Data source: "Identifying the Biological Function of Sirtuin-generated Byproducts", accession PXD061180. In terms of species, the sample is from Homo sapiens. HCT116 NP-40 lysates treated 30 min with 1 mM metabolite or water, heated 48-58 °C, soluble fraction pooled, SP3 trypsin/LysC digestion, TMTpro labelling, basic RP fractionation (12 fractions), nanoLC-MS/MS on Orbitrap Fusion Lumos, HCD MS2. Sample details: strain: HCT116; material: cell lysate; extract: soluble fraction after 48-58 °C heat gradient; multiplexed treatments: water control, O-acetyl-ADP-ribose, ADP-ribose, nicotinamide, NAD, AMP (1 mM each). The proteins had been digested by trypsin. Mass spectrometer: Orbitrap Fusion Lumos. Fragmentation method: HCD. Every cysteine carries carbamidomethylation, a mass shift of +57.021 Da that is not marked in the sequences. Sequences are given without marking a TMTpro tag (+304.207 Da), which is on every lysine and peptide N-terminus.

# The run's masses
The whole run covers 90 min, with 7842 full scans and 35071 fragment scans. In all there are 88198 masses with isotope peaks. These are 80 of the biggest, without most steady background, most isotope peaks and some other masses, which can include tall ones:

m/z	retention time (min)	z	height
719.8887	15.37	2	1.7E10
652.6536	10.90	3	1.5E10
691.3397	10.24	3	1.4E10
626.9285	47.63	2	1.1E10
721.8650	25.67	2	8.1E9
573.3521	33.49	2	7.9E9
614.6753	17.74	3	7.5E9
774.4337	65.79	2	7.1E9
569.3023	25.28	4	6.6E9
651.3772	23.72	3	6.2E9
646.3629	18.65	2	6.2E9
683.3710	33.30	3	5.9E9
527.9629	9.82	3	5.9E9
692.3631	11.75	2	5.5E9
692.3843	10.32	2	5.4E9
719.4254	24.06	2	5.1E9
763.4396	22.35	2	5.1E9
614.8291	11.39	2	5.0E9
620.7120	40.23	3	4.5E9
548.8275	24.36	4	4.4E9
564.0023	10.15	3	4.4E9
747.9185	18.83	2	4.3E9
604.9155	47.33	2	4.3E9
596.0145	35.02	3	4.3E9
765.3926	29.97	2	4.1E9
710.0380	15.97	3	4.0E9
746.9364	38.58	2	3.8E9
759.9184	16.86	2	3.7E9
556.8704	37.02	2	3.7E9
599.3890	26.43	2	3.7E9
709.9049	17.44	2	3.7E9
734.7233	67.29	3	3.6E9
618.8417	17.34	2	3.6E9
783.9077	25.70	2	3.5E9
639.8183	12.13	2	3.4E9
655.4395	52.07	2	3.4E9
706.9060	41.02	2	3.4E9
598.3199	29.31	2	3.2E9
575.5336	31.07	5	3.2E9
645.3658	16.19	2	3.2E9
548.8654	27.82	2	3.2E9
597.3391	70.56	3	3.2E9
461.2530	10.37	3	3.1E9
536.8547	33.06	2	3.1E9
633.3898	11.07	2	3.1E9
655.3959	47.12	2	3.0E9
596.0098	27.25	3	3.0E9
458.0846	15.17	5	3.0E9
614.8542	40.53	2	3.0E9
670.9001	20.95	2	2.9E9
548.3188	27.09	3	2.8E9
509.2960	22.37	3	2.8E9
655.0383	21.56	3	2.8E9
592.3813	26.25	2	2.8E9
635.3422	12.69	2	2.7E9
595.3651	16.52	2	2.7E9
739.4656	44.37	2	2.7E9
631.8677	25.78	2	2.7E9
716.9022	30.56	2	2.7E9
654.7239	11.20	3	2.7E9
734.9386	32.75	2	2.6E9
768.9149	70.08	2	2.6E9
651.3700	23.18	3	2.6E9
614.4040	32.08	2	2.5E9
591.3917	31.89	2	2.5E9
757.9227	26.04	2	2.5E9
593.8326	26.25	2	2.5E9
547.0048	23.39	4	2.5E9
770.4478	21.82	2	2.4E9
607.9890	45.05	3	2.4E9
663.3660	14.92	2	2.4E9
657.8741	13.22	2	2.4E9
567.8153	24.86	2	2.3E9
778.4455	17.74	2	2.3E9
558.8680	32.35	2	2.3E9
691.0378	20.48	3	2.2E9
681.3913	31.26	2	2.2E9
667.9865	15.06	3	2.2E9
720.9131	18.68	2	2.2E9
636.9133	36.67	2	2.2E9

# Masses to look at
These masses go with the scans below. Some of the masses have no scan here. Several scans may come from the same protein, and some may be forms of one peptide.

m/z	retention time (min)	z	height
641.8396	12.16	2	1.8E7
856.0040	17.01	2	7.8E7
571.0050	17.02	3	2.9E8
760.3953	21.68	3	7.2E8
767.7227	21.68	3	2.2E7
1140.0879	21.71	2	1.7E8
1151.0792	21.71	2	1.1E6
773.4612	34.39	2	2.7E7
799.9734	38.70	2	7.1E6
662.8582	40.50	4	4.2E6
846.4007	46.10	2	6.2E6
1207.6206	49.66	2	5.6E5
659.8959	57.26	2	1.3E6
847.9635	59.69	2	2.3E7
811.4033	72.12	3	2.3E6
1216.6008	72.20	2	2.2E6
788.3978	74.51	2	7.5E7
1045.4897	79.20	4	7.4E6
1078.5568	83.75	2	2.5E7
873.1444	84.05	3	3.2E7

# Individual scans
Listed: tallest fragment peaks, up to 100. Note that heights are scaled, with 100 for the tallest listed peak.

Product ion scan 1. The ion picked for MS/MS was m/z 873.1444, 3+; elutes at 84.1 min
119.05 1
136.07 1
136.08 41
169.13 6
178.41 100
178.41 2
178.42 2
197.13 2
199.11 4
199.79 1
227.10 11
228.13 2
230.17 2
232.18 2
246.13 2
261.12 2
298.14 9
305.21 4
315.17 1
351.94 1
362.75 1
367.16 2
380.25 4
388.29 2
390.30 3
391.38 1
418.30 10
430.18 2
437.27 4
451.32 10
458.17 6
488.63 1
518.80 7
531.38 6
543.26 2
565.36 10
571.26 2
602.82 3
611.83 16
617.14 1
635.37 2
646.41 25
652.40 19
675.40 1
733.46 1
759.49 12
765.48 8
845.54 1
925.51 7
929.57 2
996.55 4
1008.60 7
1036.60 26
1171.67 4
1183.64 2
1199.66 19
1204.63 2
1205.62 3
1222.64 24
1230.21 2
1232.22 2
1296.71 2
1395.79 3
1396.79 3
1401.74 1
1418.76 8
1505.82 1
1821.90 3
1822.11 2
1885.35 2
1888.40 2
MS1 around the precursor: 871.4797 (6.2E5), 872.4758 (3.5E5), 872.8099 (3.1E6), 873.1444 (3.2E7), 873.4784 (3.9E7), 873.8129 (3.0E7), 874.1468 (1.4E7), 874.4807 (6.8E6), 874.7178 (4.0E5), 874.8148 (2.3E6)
Peak assignments:
m/z 136.08: immonium Y
m/z 169.13: int PV-CO
m/z 197.13: int PV
m/z 199.11: int PE-CO
m/z 227.10: int PE
m/z 228.13: int IN
m/z 261.12: int YP
m/z 298.14: int PEA
m/z 305.21: tag ion
m/z 315.17: int LSN
m/z 390.30: a1
m/z 418.30: b1
m/z 451.32: y1
m/z 458.17: int PEAC
m/z 531.38: b2
m/z 565.36: y2
m/z 571.26: int PEACL
m/z 602.82: y8-H2O++
m/z 611.83: y8++
m/z 635.37: y3-NH3
m/z 646.41: b3
m/z 652.40: y3
m/z 759.49: b4
m/z 765.48: y4
m/z 925.51: y5
m/z 996.55: y6
m/z 1008.60: a6
m/z 1036.60: b6
m/z 1171.67: a7
m/z 1199.66: b7
m/z 1204.63: y8-H2O
m/z 1205.62: y8-NH3
m/z 1222.64: y8
m/z 1296.71: b8
m/z 1395.79: b9
m/z 1396.79: b9 iso1
m/z 1401.74: y10-NH3
m/z 1418.76: y10
Hits: {"IIDINYYPVPEACLSNK": "99%"}

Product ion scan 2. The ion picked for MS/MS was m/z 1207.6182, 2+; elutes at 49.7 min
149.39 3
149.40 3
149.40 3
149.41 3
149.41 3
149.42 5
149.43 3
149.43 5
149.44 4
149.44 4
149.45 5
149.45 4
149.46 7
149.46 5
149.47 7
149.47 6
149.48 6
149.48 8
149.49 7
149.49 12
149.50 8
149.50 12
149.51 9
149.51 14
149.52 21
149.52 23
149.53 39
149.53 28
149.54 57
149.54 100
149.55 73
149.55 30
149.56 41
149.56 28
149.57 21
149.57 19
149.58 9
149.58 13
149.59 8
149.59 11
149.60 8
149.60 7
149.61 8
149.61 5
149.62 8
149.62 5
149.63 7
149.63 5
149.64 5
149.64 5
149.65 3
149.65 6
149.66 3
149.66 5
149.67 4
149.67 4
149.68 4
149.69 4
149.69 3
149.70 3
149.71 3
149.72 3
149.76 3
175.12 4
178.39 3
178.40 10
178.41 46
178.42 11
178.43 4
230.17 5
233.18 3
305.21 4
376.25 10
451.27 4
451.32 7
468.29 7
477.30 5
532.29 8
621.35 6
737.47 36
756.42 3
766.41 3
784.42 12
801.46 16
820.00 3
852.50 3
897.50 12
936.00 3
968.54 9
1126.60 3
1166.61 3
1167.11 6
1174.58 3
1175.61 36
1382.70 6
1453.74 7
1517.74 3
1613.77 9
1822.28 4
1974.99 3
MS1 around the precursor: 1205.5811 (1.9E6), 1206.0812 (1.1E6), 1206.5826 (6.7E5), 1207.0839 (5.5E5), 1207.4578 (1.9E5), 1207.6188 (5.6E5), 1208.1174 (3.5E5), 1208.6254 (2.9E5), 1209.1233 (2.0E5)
Peak assignments:
m/z 175.12: y1
m/z 305.21: tag ion
m/z 376.25: b1
m/z 468.29: y4-CH4SO
m/z 477.30: b2
m/z 532.29: y4
m/z 621.35: b4
m/z 737.47: y7-CH4SO
m/z 756.42: a5
m/z 766.41: b5-H2O
m/z 784.42: b5
m/z 801.46: y7
m/z 852.50: y8-CH4SO
m/z 897.50: b6
m/z 968.54: b7
m/z 1126.60: b9
m/z 1174.58: y11
m/z 1175.61: parent-CH4SO++
m/z 1382.70: y14-CH4SO
m/z 1453.74: y15-CH4SO
m/z 1517.74: y15
m/z 1613.77: b14
m/z 1974.99: y20-CH4SO
Hits: {"ATGSYIAGTNGNSN(+0.98)GLVPM(+15.99)LR": "85%"}

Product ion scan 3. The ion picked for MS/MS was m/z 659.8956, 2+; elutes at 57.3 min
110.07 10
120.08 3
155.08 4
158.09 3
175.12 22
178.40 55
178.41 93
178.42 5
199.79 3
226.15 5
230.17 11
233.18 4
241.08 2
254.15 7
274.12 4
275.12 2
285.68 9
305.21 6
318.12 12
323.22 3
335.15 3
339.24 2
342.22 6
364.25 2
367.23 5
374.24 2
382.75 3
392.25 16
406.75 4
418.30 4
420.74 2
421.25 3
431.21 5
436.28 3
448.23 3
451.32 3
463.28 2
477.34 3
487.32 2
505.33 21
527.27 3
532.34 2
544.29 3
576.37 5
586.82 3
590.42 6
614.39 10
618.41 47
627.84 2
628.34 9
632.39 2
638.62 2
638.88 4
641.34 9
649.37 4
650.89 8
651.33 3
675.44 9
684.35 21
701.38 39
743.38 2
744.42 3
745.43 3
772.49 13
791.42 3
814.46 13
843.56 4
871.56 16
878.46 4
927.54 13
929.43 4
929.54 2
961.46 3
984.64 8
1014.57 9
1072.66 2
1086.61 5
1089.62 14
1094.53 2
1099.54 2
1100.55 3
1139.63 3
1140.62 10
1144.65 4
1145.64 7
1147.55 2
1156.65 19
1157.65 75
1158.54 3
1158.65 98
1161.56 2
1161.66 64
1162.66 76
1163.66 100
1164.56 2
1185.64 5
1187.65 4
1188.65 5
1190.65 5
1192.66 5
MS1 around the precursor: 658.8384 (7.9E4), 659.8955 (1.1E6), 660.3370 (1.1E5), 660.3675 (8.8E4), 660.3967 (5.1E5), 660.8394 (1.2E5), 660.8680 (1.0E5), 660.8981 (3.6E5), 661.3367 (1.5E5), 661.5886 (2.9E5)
Peak assignments:
m/z 158.09: y1-NH3
m/z 175.12: y1
m/z 254.15: int PGV
m/z 305.21: tag ion
m/z 318.12: y2-NH3
m/z 335.15: y2
m/z 364.25: a1
m/z 367.23: int LPGV
m/z 392.25: b1
m/z 431.21: y3-NH3
m/z 448.23: y3
m/z 477.34: a2
m/z 487.32: b2-H2O
m/z 505.33: b2
m/z 527.27: int PGVLC
m/z 590.42: a3
m/z 618.41: b3
m/z 650.89: parent-H2O++
m/z 684.35: y6-NH3
m/z 701.38: y6
m/z 772.49: b5
m/z 814.46: y7
m/z 843.56: a6
m/z 871.56: b6
m/z 927.54: y8
m/z 984.64: b7
Hits: {"SLLPGVLCR": "99%"}

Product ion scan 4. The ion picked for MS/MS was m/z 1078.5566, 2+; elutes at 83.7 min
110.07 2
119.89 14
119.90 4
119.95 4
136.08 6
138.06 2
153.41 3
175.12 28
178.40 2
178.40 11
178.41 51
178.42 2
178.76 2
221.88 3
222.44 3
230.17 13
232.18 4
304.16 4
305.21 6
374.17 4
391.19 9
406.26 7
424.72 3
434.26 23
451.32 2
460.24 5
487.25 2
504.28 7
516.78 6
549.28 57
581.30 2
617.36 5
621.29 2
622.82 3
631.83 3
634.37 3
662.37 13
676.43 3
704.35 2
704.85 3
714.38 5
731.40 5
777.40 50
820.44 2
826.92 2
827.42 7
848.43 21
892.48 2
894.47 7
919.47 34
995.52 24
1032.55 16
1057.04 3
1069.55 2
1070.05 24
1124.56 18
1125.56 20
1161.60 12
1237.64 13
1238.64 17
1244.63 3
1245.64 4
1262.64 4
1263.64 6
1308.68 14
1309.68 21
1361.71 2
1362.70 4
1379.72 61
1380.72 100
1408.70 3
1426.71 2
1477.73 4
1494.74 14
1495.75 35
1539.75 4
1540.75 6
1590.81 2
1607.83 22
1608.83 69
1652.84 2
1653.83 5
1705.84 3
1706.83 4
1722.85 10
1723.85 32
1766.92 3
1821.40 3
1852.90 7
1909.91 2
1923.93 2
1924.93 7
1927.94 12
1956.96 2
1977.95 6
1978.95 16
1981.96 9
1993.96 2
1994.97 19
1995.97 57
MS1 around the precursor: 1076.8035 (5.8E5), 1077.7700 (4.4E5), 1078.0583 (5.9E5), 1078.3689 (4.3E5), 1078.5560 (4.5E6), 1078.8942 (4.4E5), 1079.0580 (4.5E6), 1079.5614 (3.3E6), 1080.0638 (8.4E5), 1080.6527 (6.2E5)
Peak assignments:
m/z 136.08: immonium Y
m/z 175.12: y1
m/z 304.16: y2
m/z 305.21: tag ion
m/z 374.17: y3-NH3
m/z 391.19: y3
m/z 406.26: a1
m/z 434.26: b1
m/z 487.25: y4-NH3
m/z 504.28: y4
m/z 549.28: b2
m/z 617.36: y5
m/z 634.37: a3
m/z 662.37: b3
m/z 714.38: y6-NH3
m/z 731.40: y6
m/z 777.40: b4
m/z 820.44: a5
m/z 848.43: b5
m/z 894.47: y7
m/z 919.47: b6
m/z 995.52: y8
m/z 1032.55: b7
m/z 1069.55: parent-H2O++
m/z 1070.05: parent-NH3++
m/z 1124.56: y9
m/z 1125.56: y9 iso1
m/z 1161.60: b8
m/z 1237.64: y10
m/z 1238.64: y10 iso1
m/z 1244.63: b9-H2O
m/z 1245.64: b9-H2O iso1
m/z 1262.64: b9
m/z 1308.68: y11
m/z 1309.68: y11 iso1
m/z 1361.71: y12-H2O
m/z 1362.70: y12-NH3
m/z 1379.72: y12
m/z 1380.72: y12 iso1
m/z 1477.73: y13-NH3
m/z 1494.74: y13
m/z 1539.75: b11
m/z 1540.75: b11 iso1
m/z 1590.81: y14-NH3
m/z 1607.83: y14
m/z 1652.84: b12
m/z 1705.84: y15-NH3
m/z 1706.83: y15-NH3 iso1
m/z 1722.85: y15
Hits: {"EDIDAAIETYNLLSER": "99%"}

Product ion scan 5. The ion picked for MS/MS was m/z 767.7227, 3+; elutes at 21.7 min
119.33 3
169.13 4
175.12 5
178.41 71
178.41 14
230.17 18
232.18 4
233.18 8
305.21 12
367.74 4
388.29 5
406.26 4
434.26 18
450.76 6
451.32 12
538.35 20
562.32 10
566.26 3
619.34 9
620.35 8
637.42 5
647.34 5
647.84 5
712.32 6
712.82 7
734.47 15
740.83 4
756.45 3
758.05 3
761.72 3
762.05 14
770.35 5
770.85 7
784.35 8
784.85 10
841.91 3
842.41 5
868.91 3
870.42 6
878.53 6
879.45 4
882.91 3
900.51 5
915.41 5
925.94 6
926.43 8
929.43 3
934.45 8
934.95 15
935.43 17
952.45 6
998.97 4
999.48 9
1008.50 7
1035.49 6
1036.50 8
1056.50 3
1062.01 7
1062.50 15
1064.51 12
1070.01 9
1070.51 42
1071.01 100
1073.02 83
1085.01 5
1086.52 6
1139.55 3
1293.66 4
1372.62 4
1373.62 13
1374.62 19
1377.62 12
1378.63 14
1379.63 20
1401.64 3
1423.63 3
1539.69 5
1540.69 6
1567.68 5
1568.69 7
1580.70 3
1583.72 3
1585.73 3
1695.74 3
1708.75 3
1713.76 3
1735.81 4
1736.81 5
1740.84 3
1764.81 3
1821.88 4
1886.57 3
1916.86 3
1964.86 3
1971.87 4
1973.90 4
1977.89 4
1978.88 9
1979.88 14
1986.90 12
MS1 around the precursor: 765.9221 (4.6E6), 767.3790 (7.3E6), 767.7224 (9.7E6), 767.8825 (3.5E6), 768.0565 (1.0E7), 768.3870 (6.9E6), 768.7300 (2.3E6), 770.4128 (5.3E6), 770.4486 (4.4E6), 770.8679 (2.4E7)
Peak assignments:
m/z 305.21: tag ion
m/z 367.74: y4++
m/z 406.26: a1
m/z 434.26: b1
m/z 451.32: y1
m/z 538.35: y2
m/z 562.32: b2
m/z 619.34: b3
m/z 637.42: y3
m/z 647.34: y9++
m/z 647.84: y9++ iso1
m/z 734.47: y4
m/z 761.72: parent-H2O+++
m/z 762.05: parent-NH3+++
m/z 841.91: y12++
m/z 842.41: y12++ iso1
m/z 870.42: y13++
m/z 878.53: y6
m/z 879.45: b5
m/z 925.94: y14-NH3++
m/z 926.43: y14-NH3++ iso1
m/z 934.45: y14++
m/z 934.95: y14++ iso1
m/z 1008.50: b6
m/z 1293.66: y9
m/z 1423.63: b9
m/z 1539.69: a11
m/z 1540.69: a11 iso1
m/z 1567.68: b11
m/z 1568.69: b11 iso1
Hits: {"EQGPYETYEGSPVSK plus a sodium ion in place of a proton (+21.982 Da), site not determined": "90%"}

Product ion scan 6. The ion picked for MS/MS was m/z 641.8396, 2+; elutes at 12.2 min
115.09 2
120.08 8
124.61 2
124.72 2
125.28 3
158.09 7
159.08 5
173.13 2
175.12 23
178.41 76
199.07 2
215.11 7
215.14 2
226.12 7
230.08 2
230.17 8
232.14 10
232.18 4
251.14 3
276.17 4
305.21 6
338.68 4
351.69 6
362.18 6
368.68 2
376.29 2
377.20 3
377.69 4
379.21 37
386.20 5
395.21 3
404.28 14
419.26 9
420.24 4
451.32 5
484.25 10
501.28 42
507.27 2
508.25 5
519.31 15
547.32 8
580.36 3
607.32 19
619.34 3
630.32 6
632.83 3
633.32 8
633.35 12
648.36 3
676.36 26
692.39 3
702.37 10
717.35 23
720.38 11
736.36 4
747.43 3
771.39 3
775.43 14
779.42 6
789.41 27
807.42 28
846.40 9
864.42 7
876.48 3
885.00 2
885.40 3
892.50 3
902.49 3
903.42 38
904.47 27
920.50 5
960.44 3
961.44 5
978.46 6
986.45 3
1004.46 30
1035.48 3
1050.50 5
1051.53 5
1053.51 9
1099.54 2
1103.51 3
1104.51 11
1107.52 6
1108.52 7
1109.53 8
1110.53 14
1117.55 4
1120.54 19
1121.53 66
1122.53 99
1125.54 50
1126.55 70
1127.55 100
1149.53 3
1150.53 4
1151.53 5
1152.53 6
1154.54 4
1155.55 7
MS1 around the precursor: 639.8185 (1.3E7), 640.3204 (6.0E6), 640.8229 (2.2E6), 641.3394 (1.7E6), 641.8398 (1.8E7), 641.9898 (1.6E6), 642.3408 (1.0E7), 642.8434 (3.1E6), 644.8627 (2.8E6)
Peak assignments:
m/z 120.08: immonium F
m/z 158.09: y1-NH3
m/z 175.12: y1
m/z 215.11: y2-NH3
m/z 232.14: y2
m/z 305.21: tag ion
m/z 362.18: y3-NH3
m/z 368.68: y6++
m/z 379.21: y3
m/z 419.26: b1
m/z 508.25: y4
m/z 547.32: b2
m/z 607.32: y5
m/z 632.83: parent-H2O++
m/z 633.32: parent-NH3++
m/z 648.36: a3
m/z 676.36: b3
m/z 736.36: y6
m/z 747.43: a4
m/z 775.43: b4
m/z 864.42: y7
m/z 876.48: a5
m/z 904.47: b5
m/z 1051.53: b6
Hits: {"NQEVEFGR": "99%"}

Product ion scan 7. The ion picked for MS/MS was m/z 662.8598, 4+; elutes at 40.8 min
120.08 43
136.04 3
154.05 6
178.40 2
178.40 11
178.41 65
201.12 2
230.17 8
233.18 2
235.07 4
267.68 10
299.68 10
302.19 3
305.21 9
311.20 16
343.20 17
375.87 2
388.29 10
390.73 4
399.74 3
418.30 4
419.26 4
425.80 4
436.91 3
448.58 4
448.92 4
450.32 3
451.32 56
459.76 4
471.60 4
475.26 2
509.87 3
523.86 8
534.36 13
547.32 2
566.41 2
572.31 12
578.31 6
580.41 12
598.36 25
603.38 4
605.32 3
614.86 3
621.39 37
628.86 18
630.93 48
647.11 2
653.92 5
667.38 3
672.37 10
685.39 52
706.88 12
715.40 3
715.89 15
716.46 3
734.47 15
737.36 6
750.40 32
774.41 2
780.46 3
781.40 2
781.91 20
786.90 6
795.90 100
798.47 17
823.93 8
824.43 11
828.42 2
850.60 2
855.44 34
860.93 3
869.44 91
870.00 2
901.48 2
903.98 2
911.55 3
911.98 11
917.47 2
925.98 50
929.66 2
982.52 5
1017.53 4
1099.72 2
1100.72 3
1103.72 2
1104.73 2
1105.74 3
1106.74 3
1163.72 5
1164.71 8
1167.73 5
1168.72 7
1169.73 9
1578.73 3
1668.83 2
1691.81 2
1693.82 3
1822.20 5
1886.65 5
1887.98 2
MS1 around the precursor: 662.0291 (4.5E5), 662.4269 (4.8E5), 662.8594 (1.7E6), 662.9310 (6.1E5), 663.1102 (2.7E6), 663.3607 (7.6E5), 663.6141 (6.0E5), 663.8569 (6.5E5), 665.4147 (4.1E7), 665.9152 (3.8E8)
Peak assignments:
m/z 120.08: immonium F
m/z 201.12: int LS
m/z 235.07: int SM(+15.99)
m/z 267.68: y2-CH4SO++
m/z 299.68: y2++
m/z 305.21: tag ion
m/z 311.20: y3-CH4SO++
m/z 343.20: y3++
m/z 390.73: y4-H2O++
m/z 399.74: y4++
m/z 419.26: b1
m/z 451.32: y1
m/z 459.76: b6++
m/z 534.36: y2-CH4SO
m/z 547.32: b3
m/z 572.31: b8++
m/z 598.36: y2
m/z 621.39: y3-CH4SO
m/z 628.86: b9++
m/z 667.38: y3-H2O
m/z 672.37: b10++
m/z 685.39: y3
m/z 706.88: b11-H2O++
m/z 715.89: b11++
m/z 734.47: y4-CH4SO
m/z 780.46: y4-H2O
m/z 786.90: b12-H2O++
m/z 795.90: b12++
m/z 798.47: y4
m/z 860.93: b13-NH3++
m/z 869.44: b13++
m/z 901.48: b6-NH3
m/z 911.55: y5
m/z 925.98: b14++
m/z 982.52: b15++
m/z 1017.53: b16-NH3++
Hits: {"NAGTNRPQLSSCFLLSM(+15.99)K": "99%"}

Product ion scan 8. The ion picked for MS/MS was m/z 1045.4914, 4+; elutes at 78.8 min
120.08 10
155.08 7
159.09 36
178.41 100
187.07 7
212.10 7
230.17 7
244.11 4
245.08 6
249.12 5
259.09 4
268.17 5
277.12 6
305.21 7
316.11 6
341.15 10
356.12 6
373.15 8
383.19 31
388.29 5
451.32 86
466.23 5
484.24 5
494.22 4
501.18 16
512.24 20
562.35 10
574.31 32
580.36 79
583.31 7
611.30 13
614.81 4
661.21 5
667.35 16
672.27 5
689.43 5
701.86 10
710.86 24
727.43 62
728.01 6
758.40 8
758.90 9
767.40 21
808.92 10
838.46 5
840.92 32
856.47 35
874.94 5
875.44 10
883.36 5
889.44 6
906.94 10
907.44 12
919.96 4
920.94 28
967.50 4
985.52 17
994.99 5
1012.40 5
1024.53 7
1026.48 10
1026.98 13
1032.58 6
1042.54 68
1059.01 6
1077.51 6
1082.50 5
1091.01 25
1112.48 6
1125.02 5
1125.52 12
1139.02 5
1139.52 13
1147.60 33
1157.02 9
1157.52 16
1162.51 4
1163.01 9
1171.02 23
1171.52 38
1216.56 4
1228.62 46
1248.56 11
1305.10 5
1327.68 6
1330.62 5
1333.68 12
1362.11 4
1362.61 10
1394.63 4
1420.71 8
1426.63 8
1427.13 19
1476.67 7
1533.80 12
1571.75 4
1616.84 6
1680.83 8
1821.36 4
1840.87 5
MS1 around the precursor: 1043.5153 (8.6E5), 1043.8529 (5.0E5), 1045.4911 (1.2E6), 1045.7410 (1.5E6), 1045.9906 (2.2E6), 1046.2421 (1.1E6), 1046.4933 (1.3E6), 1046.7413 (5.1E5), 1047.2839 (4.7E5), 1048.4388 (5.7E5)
Peak assignments:
m/z 120.08: immonium F
m/z 155.08: int PG
m/z 159.09: immonium W
m/z 187.07: int GE
m/z 212.10: int PN
m/z 244.11: int WG
m/z 245.08: int DE
m/z 249.12: int EF-CO
m/z 259.09: int EE
m/z 268.17: int PGL
m/z 277.12: int EF
m/z 305.21: tag ion
m/z 316.11: int GEE
m/z 341.15: int PNE
m/z 373.15: int WGE
m/z 383.19: int PGLD
m/z 451.32: y1
m/z 501.18: int CPNE
m/z 512.24: int PGLDE
m/z 562.35: y2-H2O
m/z 574.31: b7++
m/z 580.36: y2
m/z 611.30: int PGLDEV
m/z 614.81: y7++
m/z 667.35: b8++
m/z 689.43: b3
m/z 701.86: b9-H2O++
m/z 710.86: b9++
m/z 727.43: y3
m/z 758.40: b10-H2O++
m/z 758.90: b10-H2O++ iso1
m/z 767.40: b10++
m/z 838.46: y4-H2O
m/z 840.92: b11++
m/z 856.47: y4
m/z 919.96: y13++
m/z 920.94: b12++
m/z 967.50: y5-H2O
m/z 985.52: y5
m/z 1024.53: y6-H2O
m/z 1026.48: b14++
m/z 1026.98: b14++ iso1
m/z 1032.58: b6
m/z 1042.54: y6
m/z 1082.50: b15-NH3++
m/z 1091.01: b15++
m/z 1147.60: b7
m/z 1162.51: b16-NH3++
m/z 1163.01: b16-NH3++ iso1
m/z 1171.02: b16++
m/z 1171.52: b16++ iso1
m/z 1228.62: y7
m/z 1327.68: y8
m/z 1333.68: b8
m/z 1362.11: b20++
m/z 1362.61: b20++ iso1
m/z 1420.71: b9
m/z 1426.63: b21++
m/z 1427.13: b21++ iso1
m/z 1533.80: b10
m/z 1571.75: y10
m/z 1616.84: b11-CH4SO
m/z 1680.83: b11
m/z 1840.87: b12
Hits: {"RVETNQDWSLM(+15.99)CPNECPGLDEVWGEEFEK": "99%"}

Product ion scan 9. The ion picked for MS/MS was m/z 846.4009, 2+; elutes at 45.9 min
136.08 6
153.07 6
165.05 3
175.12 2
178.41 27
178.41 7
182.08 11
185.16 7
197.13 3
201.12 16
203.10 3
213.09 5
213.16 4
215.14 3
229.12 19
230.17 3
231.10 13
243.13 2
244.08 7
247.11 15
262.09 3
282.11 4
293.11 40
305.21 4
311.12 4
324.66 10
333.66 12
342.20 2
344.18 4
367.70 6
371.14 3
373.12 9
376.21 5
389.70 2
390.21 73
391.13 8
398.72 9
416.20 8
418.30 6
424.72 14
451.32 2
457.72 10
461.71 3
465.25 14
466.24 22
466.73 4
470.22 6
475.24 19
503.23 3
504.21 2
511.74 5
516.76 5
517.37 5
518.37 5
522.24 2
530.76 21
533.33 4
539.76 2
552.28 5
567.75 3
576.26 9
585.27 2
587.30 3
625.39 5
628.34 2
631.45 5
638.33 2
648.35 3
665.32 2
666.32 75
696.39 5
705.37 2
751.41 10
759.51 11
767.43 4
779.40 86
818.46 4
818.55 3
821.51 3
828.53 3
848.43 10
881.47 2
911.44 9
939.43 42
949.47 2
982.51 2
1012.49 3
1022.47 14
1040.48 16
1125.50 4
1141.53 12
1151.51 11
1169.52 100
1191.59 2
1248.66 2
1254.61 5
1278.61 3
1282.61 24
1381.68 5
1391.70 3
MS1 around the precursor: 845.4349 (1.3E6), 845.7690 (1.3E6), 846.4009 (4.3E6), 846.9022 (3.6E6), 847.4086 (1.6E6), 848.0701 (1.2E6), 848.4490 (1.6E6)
Peak assignments:
m/z 136.08: immonium Y
m/z 182.08: y1
m/z 185.16: int IV-CO
m/z 201.12: int VE-CO
m/z 203.10: int TE-CO
m/z 213.09: int TE-H2O
m/z 213.16: int IV
m/z 215.14: int EI-CO
m/z 229.12: int VE
m/z 231.10: int TE
m/z 243.13: int EI
m/z 244.08: int CT-H2O
m/z 262.09: int CT
m/z 293.11: y2-H2O
m/z 305.21: tag ion
m/z 311.12: y2
m/z 342.20: int EIV
m/z 344.18: int TEI
m/z 373.12: int CTE-H2O
m/z 391.13: int CTE
m/z 465.25: b1
m/z 504.21: int LCTE
m/z 552.28: b2
m/z 638.33: a3
m/z 666.32: b3
m/z 751.41: a4
m/z 779.40: b4
m/z 911.44: a5
m/z 939.43: b5
m/z 1012.49: a6
m/z 1022.47: b6-H2O
m/z 1040.48: b6
m/z 1141.53: a7
m/z 1151.51: b7-H2O
m/z 1169.52: b7
m/z 1254.61: a8
m/z 1282.61: b8
m/z 1381.68: b9
Hits: {"CSNLCTEIVEY": "99%"}

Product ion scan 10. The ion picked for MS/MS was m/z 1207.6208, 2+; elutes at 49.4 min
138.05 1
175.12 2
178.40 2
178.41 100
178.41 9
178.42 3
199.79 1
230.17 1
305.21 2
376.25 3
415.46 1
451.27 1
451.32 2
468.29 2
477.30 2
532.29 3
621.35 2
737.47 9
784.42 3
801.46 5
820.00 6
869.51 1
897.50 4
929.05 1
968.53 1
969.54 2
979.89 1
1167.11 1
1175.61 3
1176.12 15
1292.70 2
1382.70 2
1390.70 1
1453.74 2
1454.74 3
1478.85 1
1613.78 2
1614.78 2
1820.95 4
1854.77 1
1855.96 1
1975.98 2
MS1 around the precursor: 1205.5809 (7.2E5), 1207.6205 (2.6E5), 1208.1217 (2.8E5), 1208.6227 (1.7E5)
Same precursor as scan 2 and at about the same time. The peaks in common include that scan's b4, b5, b6, b7, b14, y1, y4 and y7.
Peak assignments:
m/z 175.12: y1
m/z 305.21: tag ion
m/z 376.25: b1
m/z 468.29: y4-CH4SO
m/z 477.30: b2
m/z 532.29: y4
m/z 621.35: b4
m/z 737.47: y7-CH4SO
m/z 784.42: b5
m/z 801.46: y7
m/z 869.51: a6
m/z 897.50: b6
m/z 968.53: b7
m/z 1175.61: parent-CH4SO++
m/z 1382.70: y14-CH4SO
m/z 1453.74: y15-CH4SO
m/z 1454.74: y15-CH4SO iso1
m/z 1613.78: b14
m/z 1614.78: b14 iso1
Hits: {"ATGSYIAGTNGNSN(+0.98)GLVPM(+15.99)LR": "75%", "ATGSYIAGTN(+0.98)GNSNGLVPM(+15.99)LR": "10%"}

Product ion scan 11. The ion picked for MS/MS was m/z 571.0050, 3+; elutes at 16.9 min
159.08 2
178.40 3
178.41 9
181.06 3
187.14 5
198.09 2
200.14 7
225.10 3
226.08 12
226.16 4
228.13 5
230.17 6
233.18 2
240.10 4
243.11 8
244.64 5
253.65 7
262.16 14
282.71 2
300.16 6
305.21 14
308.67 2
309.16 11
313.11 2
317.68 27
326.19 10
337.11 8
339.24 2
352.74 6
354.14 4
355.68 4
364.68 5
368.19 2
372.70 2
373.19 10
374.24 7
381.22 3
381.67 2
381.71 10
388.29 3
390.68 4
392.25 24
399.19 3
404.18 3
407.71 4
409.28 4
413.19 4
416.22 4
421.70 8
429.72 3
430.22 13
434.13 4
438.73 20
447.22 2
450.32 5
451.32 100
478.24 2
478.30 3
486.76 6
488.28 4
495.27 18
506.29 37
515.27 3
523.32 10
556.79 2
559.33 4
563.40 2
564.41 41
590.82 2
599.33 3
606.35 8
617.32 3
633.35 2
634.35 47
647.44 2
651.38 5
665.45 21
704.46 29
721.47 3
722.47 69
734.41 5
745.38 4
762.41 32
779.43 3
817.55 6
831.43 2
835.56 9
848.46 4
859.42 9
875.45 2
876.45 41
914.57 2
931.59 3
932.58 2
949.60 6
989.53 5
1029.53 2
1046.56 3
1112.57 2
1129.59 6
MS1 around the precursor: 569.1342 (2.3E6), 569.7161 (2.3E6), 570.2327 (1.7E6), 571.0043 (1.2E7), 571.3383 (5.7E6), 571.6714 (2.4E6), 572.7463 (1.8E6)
Peak assignments:
m/z 159.08: int GT
m/z 200.14: int NL-CO
m/z 228.13: int NL
m/z 243.11: int NQ
m/z 282.71: y2++
m/z 305.21: tag ion
m/z 352.74: y4-H2O++
m/z 392.25: b1
m/z 409.28: y5-H2O++
m/z 451.32: y1
m/z 478.30: a2
m/z 488.28: b2-H2O
m/z 506.29: b2
m/z 564.41: y2
m/z 606.35: a3
m/z 617.32: b3-NH3
m/z 634.35: b3
m/z 647.44: y3-H2O
m/z 651.38: y9-H2O++
m/z 665.45: y3
m/z 704.46: y4-H2O
m/z 722.47: y4
m/z 734.41: a4
m/z 745.38: b4-NH3
m/z 762.41: b4
m/z 817.55: y5-H2O
m/z 835.56: y5
m/z 848.46: a5
m/z 859.42: b5-NH3
m/z 876.45: b5
m/z 931.59: y6-H2O
m/z 932.58: y6-NH3
m/z 949.60: y6
m/z 989.53: b6
m/z 1029.53: b7-NH3
m/z 1046.56: b7
m/z 1129.59: b8-H2O
Hits: {"SNQQNLGTIK": "99%"}

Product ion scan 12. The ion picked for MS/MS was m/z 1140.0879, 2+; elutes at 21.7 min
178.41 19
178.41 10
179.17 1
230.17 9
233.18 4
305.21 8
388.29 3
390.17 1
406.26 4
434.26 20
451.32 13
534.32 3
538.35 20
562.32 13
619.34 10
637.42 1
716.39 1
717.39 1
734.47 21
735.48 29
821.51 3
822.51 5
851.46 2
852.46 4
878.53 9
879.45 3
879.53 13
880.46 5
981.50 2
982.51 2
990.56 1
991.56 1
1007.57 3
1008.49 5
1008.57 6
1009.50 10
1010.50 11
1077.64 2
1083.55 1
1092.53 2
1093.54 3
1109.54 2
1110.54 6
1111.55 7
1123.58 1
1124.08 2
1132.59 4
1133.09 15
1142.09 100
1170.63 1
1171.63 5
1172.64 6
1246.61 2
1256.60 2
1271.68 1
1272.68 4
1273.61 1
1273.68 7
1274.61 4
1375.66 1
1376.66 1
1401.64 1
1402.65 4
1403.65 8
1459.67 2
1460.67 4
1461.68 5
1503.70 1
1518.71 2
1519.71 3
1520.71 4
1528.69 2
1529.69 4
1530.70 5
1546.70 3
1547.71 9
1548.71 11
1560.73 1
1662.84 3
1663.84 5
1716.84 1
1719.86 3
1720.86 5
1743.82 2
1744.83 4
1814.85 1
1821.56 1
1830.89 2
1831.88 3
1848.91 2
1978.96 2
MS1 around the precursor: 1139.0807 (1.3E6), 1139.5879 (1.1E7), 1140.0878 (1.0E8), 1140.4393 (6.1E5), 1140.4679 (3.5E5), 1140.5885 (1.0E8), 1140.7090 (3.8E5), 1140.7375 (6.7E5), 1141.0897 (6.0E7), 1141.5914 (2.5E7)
Relative to scan 5, the neutral mass is about 21.99 Da lighter. The peaks in common include scan 5's b3, b5, b6, y1, y2, y3, y4 and y6. Moved by the same mass: scan 5's b9 to 1401.64, y9 to 1271.68.
Peak assignments:
m/z 305.21: tag ion
m/z 390.17: int PYE
m/z 406.26: a1
m/z 434.26: b1
m/z 451.32: y1
m/z 534.32: a2
m/z 538.35: y2
m/z 562.32: b2
m/z 619.34: b3
m/z 637.42: y3
m/z 716.39: b4
m/z 734.47: y4
m/z 821.51: y5
m/z 851.46: a5
m/z 878.53: y6
m/z 879.45: b5
m/z 1007.57: y7
m/z 1008.49: b6
m/z 1109.54: b7
m/z 1170.63: y8
m/z 1271.68: y9
m/z 1401.64: b9
Hits: {"EQGPYETYEGSPVSK": "99%"}

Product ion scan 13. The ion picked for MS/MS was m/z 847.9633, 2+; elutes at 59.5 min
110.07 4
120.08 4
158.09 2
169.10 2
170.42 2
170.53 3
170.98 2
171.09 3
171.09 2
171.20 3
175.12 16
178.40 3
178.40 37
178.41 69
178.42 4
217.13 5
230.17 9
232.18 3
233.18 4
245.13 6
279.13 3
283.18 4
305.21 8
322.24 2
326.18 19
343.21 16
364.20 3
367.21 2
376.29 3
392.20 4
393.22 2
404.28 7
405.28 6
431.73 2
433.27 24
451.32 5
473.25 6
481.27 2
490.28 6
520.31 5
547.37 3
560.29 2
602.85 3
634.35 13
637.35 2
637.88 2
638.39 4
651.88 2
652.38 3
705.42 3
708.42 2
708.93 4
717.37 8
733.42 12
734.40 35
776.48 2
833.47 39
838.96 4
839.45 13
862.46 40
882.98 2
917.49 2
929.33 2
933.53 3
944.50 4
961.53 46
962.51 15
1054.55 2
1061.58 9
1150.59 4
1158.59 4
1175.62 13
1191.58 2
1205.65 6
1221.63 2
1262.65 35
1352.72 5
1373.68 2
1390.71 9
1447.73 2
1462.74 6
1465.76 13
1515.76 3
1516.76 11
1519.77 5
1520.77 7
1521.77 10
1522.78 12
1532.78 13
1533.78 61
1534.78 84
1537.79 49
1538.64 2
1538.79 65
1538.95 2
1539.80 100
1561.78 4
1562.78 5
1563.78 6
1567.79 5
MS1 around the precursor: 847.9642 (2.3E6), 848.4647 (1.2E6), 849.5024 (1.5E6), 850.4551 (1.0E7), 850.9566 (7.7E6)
Peak assignments:
m/z 120.08: immonium F
m/z 158.09: y1-NH3
m/z 175.12: y1
m/z 305.21: tag ion
m/z 326.18: y3-NH3
m/z 343.21: y3
m/z 392.20: int PFF
m/z 405.28: a1
m/z 433.27: b1
m/z 473.25: y4-NH3
m/z 490.28: y4
m/z 520.31: b2
m/z 560.29: int PFFPA
m/z 634.35: b3
m/z 637.35: y5
m/z 705.42: a4
m/z 717.37: y6-NH3
m/z 733.42: b4
m/z 734.40: y6
m/z 833.47: y7
m/z 838.96: parent-H2O++
m/z 839.45: parent-NH3++
m/z 862.46: b5
m/z 933.53: a6
m/z 944.50: b6-NH3
m/z 961.53: b6
m/z 962.51: y8
m/z 1061.58: y9
m/z 1158.59: y10-NH3
m/z 1175.62: y10
m/z 1205.65: b8
m/z 1262.65: y11
m/z 1352.72: b9
Hits: {"QSNVEVPFFPAR": "99%"}

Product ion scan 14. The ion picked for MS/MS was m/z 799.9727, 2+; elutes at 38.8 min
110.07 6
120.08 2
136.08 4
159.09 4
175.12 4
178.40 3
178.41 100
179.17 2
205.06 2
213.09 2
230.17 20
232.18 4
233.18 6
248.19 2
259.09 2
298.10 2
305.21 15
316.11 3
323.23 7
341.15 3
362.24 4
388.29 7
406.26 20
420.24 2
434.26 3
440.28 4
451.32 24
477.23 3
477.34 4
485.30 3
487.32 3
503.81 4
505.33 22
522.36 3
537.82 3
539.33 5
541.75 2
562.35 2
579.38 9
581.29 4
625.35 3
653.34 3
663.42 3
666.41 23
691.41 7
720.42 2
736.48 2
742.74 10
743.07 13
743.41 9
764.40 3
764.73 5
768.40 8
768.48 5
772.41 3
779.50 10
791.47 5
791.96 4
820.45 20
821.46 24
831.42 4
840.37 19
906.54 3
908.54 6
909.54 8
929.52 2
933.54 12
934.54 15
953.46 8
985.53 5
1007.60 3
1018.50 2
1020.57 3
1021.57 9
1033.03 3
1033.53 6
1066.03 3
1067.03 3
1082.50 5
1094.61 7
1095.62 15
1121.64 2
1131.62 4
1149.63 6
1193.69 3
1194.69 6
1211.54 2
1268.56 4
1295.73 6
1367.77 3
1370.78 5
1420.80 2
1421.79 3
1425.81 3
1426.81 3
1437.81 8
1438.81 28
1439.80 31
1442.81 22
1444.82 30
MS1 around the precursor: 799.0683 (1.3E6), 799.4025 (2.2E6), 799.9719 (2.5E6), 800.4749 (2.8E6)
Peak assignments:
m/z 159.09: immonium W
m/z 305.21: tag ion
m/z 406.26: b1
m/z 451.32: y1
m/z 477.34: a2
m/z 487.32: b2-H2O
m/z 505.33: b2
m/z 562.35: y2-NH3
m/z 579.38: y2
m/z 663.42: a3
m/z 666.41: y3
m/z 691.41: b3
m/z 779.50: y4
m/z 820.45: b4
m/z 908.54: y5
m/z 933.54: b5
m/z 1020.57: b6
m/z 1094.61: y6
m/z 1193.69: y7
Hits: {"TVWEISQK": "99%"}

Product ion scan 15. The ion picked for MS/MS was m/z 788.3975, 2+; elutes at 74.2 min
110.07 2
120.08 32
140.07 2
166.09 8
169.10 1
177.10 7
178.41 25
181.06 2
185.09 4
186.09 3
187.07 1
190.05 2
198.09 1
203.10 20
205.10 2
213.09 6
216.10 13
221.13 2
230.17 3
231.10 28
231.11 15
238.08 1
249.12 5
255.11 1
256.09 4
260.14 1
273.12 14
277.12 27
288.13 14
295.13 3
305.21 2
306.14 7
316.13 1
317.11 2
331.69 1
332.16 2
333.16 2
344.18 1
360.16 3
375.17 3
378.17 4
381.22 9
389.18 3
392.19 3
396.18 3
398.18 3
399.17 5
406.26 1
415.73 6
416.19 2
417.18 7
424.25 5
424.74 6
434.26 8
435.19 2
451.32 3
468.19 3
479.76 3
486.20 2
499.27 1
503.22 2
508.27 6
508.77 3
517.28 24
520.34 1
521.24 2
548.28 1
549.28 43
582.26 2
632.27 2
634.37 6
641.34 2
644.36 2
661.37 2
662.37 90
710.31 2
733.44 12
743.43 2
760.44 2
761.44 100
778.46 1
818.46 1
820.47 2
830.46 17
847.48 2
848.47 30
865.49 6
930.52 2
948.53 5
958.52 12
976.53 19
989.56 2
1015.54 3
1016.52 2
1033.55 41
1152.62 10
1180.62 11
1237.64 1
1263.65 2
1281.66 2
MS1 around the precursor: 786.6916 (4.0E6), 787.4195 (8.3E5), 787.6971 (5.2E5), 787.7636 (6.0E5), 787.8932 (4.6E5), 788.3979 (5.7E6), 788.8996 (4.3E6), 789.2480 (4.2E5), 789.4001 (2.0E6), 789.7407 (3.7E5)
Peak assignments:
m/z 120.08: immonium F
m/z 166.09: y1
m/z 177.10: int GF-CO
m/z 186.09: int QG
m/z 198.09: int SQ-H2O
m/z 203.10: int TE-CO
m/z 205.10: int GF
m/z 213.09: int TE-H2O
m/z 216.10: int SQ
m/z 221.13: int FT-CO
m/z 231.10: int TE
m/z 231.11: int FT-H2O
m/z 249.12: int FT
m/z 255.11: int SQG-H2O
m/z 273.12: int SQG
m/z 277.12: y2-H2O
m/z 288.13: int GFT-H2O
m/z 295.13: y2
m/z 305.21: tag ion
m/z 306.14: int GFT
m/z 333.16: int QGF
m/z 378.17: y3-H2O
m/z 396.18: y3
m/z 406.26: a1
m/z 434.26: b1
m/z 435.19: int GFTE
m/z 549.28: b2
m/z 582.26: y5-H2O
m/z 634.37: a3
m/z 644.36: b3-H2O
m/z 662.37: b3
m/z 710.31: y6-H2O
m/z 733.44: a4
m/z 743.43: b4-H2O
m/z 761.44: b4
m/z 820.47: a5
m/z 830.46: b5-H2O
m/z 848.47: b5
m/z 948.53: a6
m/z 958.52: b6-H2O
m/z 976.53: b6
m/z 1015.54: b7-H2O
m/z 1016.52: b7-NH3
m/z 1033.55: b7
m/z 1152.62: a8
m/z 1180.62: b8
m/z 1263.65: b9-H2O
m/z 1281.66: b9
Hits: {"EDLVSQGFTEF": "99%"}

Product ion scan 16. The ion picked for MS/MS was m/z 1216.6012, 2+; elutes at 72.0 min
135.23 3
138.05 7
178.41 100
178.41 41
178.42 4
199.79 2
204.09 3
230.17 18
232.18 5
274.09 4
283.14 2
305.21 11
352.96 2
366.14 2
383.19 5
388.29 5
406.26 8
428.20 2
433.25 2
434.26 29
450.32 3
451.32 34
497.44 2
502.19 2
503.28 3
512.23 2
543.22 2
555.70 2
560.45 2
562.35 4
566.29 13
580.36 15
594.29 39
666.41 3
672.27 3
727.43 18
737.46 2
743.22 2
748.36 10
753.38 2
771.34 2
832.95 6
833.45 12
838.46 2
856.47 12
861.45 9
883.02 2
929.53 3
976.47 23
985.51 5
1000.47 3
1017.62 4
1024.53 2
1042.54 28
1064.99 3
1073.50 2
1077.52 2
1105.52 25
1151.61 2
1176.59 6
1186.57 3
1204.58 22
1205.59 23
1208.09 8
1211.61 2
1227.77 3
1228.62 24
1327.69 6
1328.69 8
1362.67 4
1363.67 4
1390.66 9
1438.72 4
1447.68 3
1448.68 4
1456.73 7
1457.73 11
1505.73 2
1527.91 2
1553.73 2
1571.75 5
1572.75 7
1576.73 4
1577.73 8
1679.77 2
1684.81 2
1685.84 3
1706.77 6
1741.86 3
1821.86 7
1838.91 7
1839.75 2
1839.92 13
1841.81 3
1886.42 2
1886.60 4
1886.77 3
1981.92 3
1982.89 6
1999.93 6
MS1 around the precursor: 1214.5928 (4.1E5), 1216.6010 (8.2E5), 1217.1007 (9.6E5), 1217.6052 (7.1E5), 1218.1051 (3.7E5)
Compared with scan 8, this peptide measures about 1746.75 Da lighter. Shared peaks include scan 8's y2, y3, y4, y5, y6, y7, y8 and y10.
Peak assignments:
m/z 305.21: tag ion
m/z 383.19: int PGLD
m/z 406.26: a1
m/z 428.20: int CPGL
m/z 434.26: b1
m/z 451.32: y1
m/z 502.19: int WGEE
m/z 512.23: int PGLDE
m/z 562.35: y2-H2O
m/z 566.29: a2
m/z 580.36: y2
m/z 594.29: b2
m/z 727.43: y3
m/z 748.36: b4
m/z 833.45: a5
m/z 838.46: y4-H2O
m/z 856.47: y4
m/z 861.45: b5
m/z 976.47: b6
m/z 985.51: y5
m/z 1024.53: y6-H2O
m/z 1042.54: y6
m/z 1077.52: a7
m/z 1105.52: b7
m/z 1176.59: a8
m/z 1186.57: b8-H2O
m/z 1204.58: b8
m/z 1205.59: b8 iso1
m/z 1208.09: parent-NH3++
m/z 1228.62: y7
m/z 1327.69: y8
m/z 1328.69: y8 iso1
m/z 1362.67: a9
m/z 1363.67: a9 iso1
m/z 1390.66: b9
m/z 1438.72: y9-H2O
m/z 1447.68: b10
m/z 1448.68: b10 iso1
m/z 1456.73: y9
m/z 1457.73: y9 iso1
m/z 1571.75: y10
m/z 1572.75: y10 iso1
m/z 1576.73: b11
m/z 1577.73: b11 iso1
m/z 1741.86: y12
m/z 1838.91: y13
m/z 1839.92: y13 iso1
m/z 1981.92: y14-NH3
Hits: {"ECPGLDEVWGEEFEK": "99%"}

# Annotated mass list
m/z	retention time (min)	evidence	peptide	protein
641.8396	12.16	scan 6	NQEVEFGR	IREB2
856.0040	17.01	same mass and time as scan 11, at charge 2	SNQQNLGTIK	RRM1
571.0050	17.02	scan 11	SNQQNLGTIK	RRM1
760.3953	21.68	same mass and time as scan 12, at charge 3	EQGPYETYEGSPVSK	RRM1
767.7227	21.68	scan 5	EQGPYETYEGSPVSK, carrying a sodium ion in place of a proton (+21.982 Da) at an undetermined site	RRM1
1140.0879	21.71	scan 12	EQGPYETYEGSPVSK	RRM1
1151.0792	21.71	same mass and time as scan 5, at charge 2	EQGPYETYEGSPVSK with a sodium ion in place of a proton (+21.982 Da); the site is not settled	RRM1
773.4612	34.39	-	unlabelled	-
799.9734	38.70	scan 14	TVWEISQK	RRM1
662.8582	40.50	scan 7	NAGTNRPQLSSCFLLSM(+15.99)K	RRM1
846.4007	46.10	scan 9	CSNLCTEIVEY	RRM1
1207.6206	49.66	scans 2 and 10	ATGSYIAGTNGNSN(+0.98)GLVPM(+15.99)LR	RRM1
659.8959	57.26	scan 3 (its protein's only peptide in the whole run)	SLLPGVLCR	GABPB1 (rests on one peptide)
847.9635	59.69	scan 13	QSNVEVPFFPAR	IREB2
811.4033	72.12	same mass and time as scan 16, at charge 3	ECPGLDEVWGEEFEK	RRM1
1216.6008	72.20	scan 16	ECPGLDEVWGEEFEK	RRM1
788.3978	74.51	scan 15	EDLVSQGFTEF	OTUB1
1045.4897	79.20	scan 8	RVETNQDWSLM(+15.99)CPNECPGLDEVWGEEFEK	RRM1
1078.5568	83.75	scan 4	EDIDAAIETYNLLSER	RRM1
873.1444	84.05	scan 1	IIDINYYPVPEACLSNK	RRM1

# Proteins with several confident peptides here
- Scans 1, 2, 4, 5, 7, 8, 9, 10, 11, 12, 14 and 16: 10 peptides of Ribonucleoside-diphosphate reductase large subunit (RRM1, P23921). These scans cover residues 181-196, 207-224, 257-277, 341-369, 415-435, 480-496, 549-563 and 682-689 of its 792 residues.
- Scans 6 and 13: 2 peptides of Iron-responsive element-binding protein 2 (IREB2, P48200). These scans cover residues 73-84 and 217-224 of its 963 residues.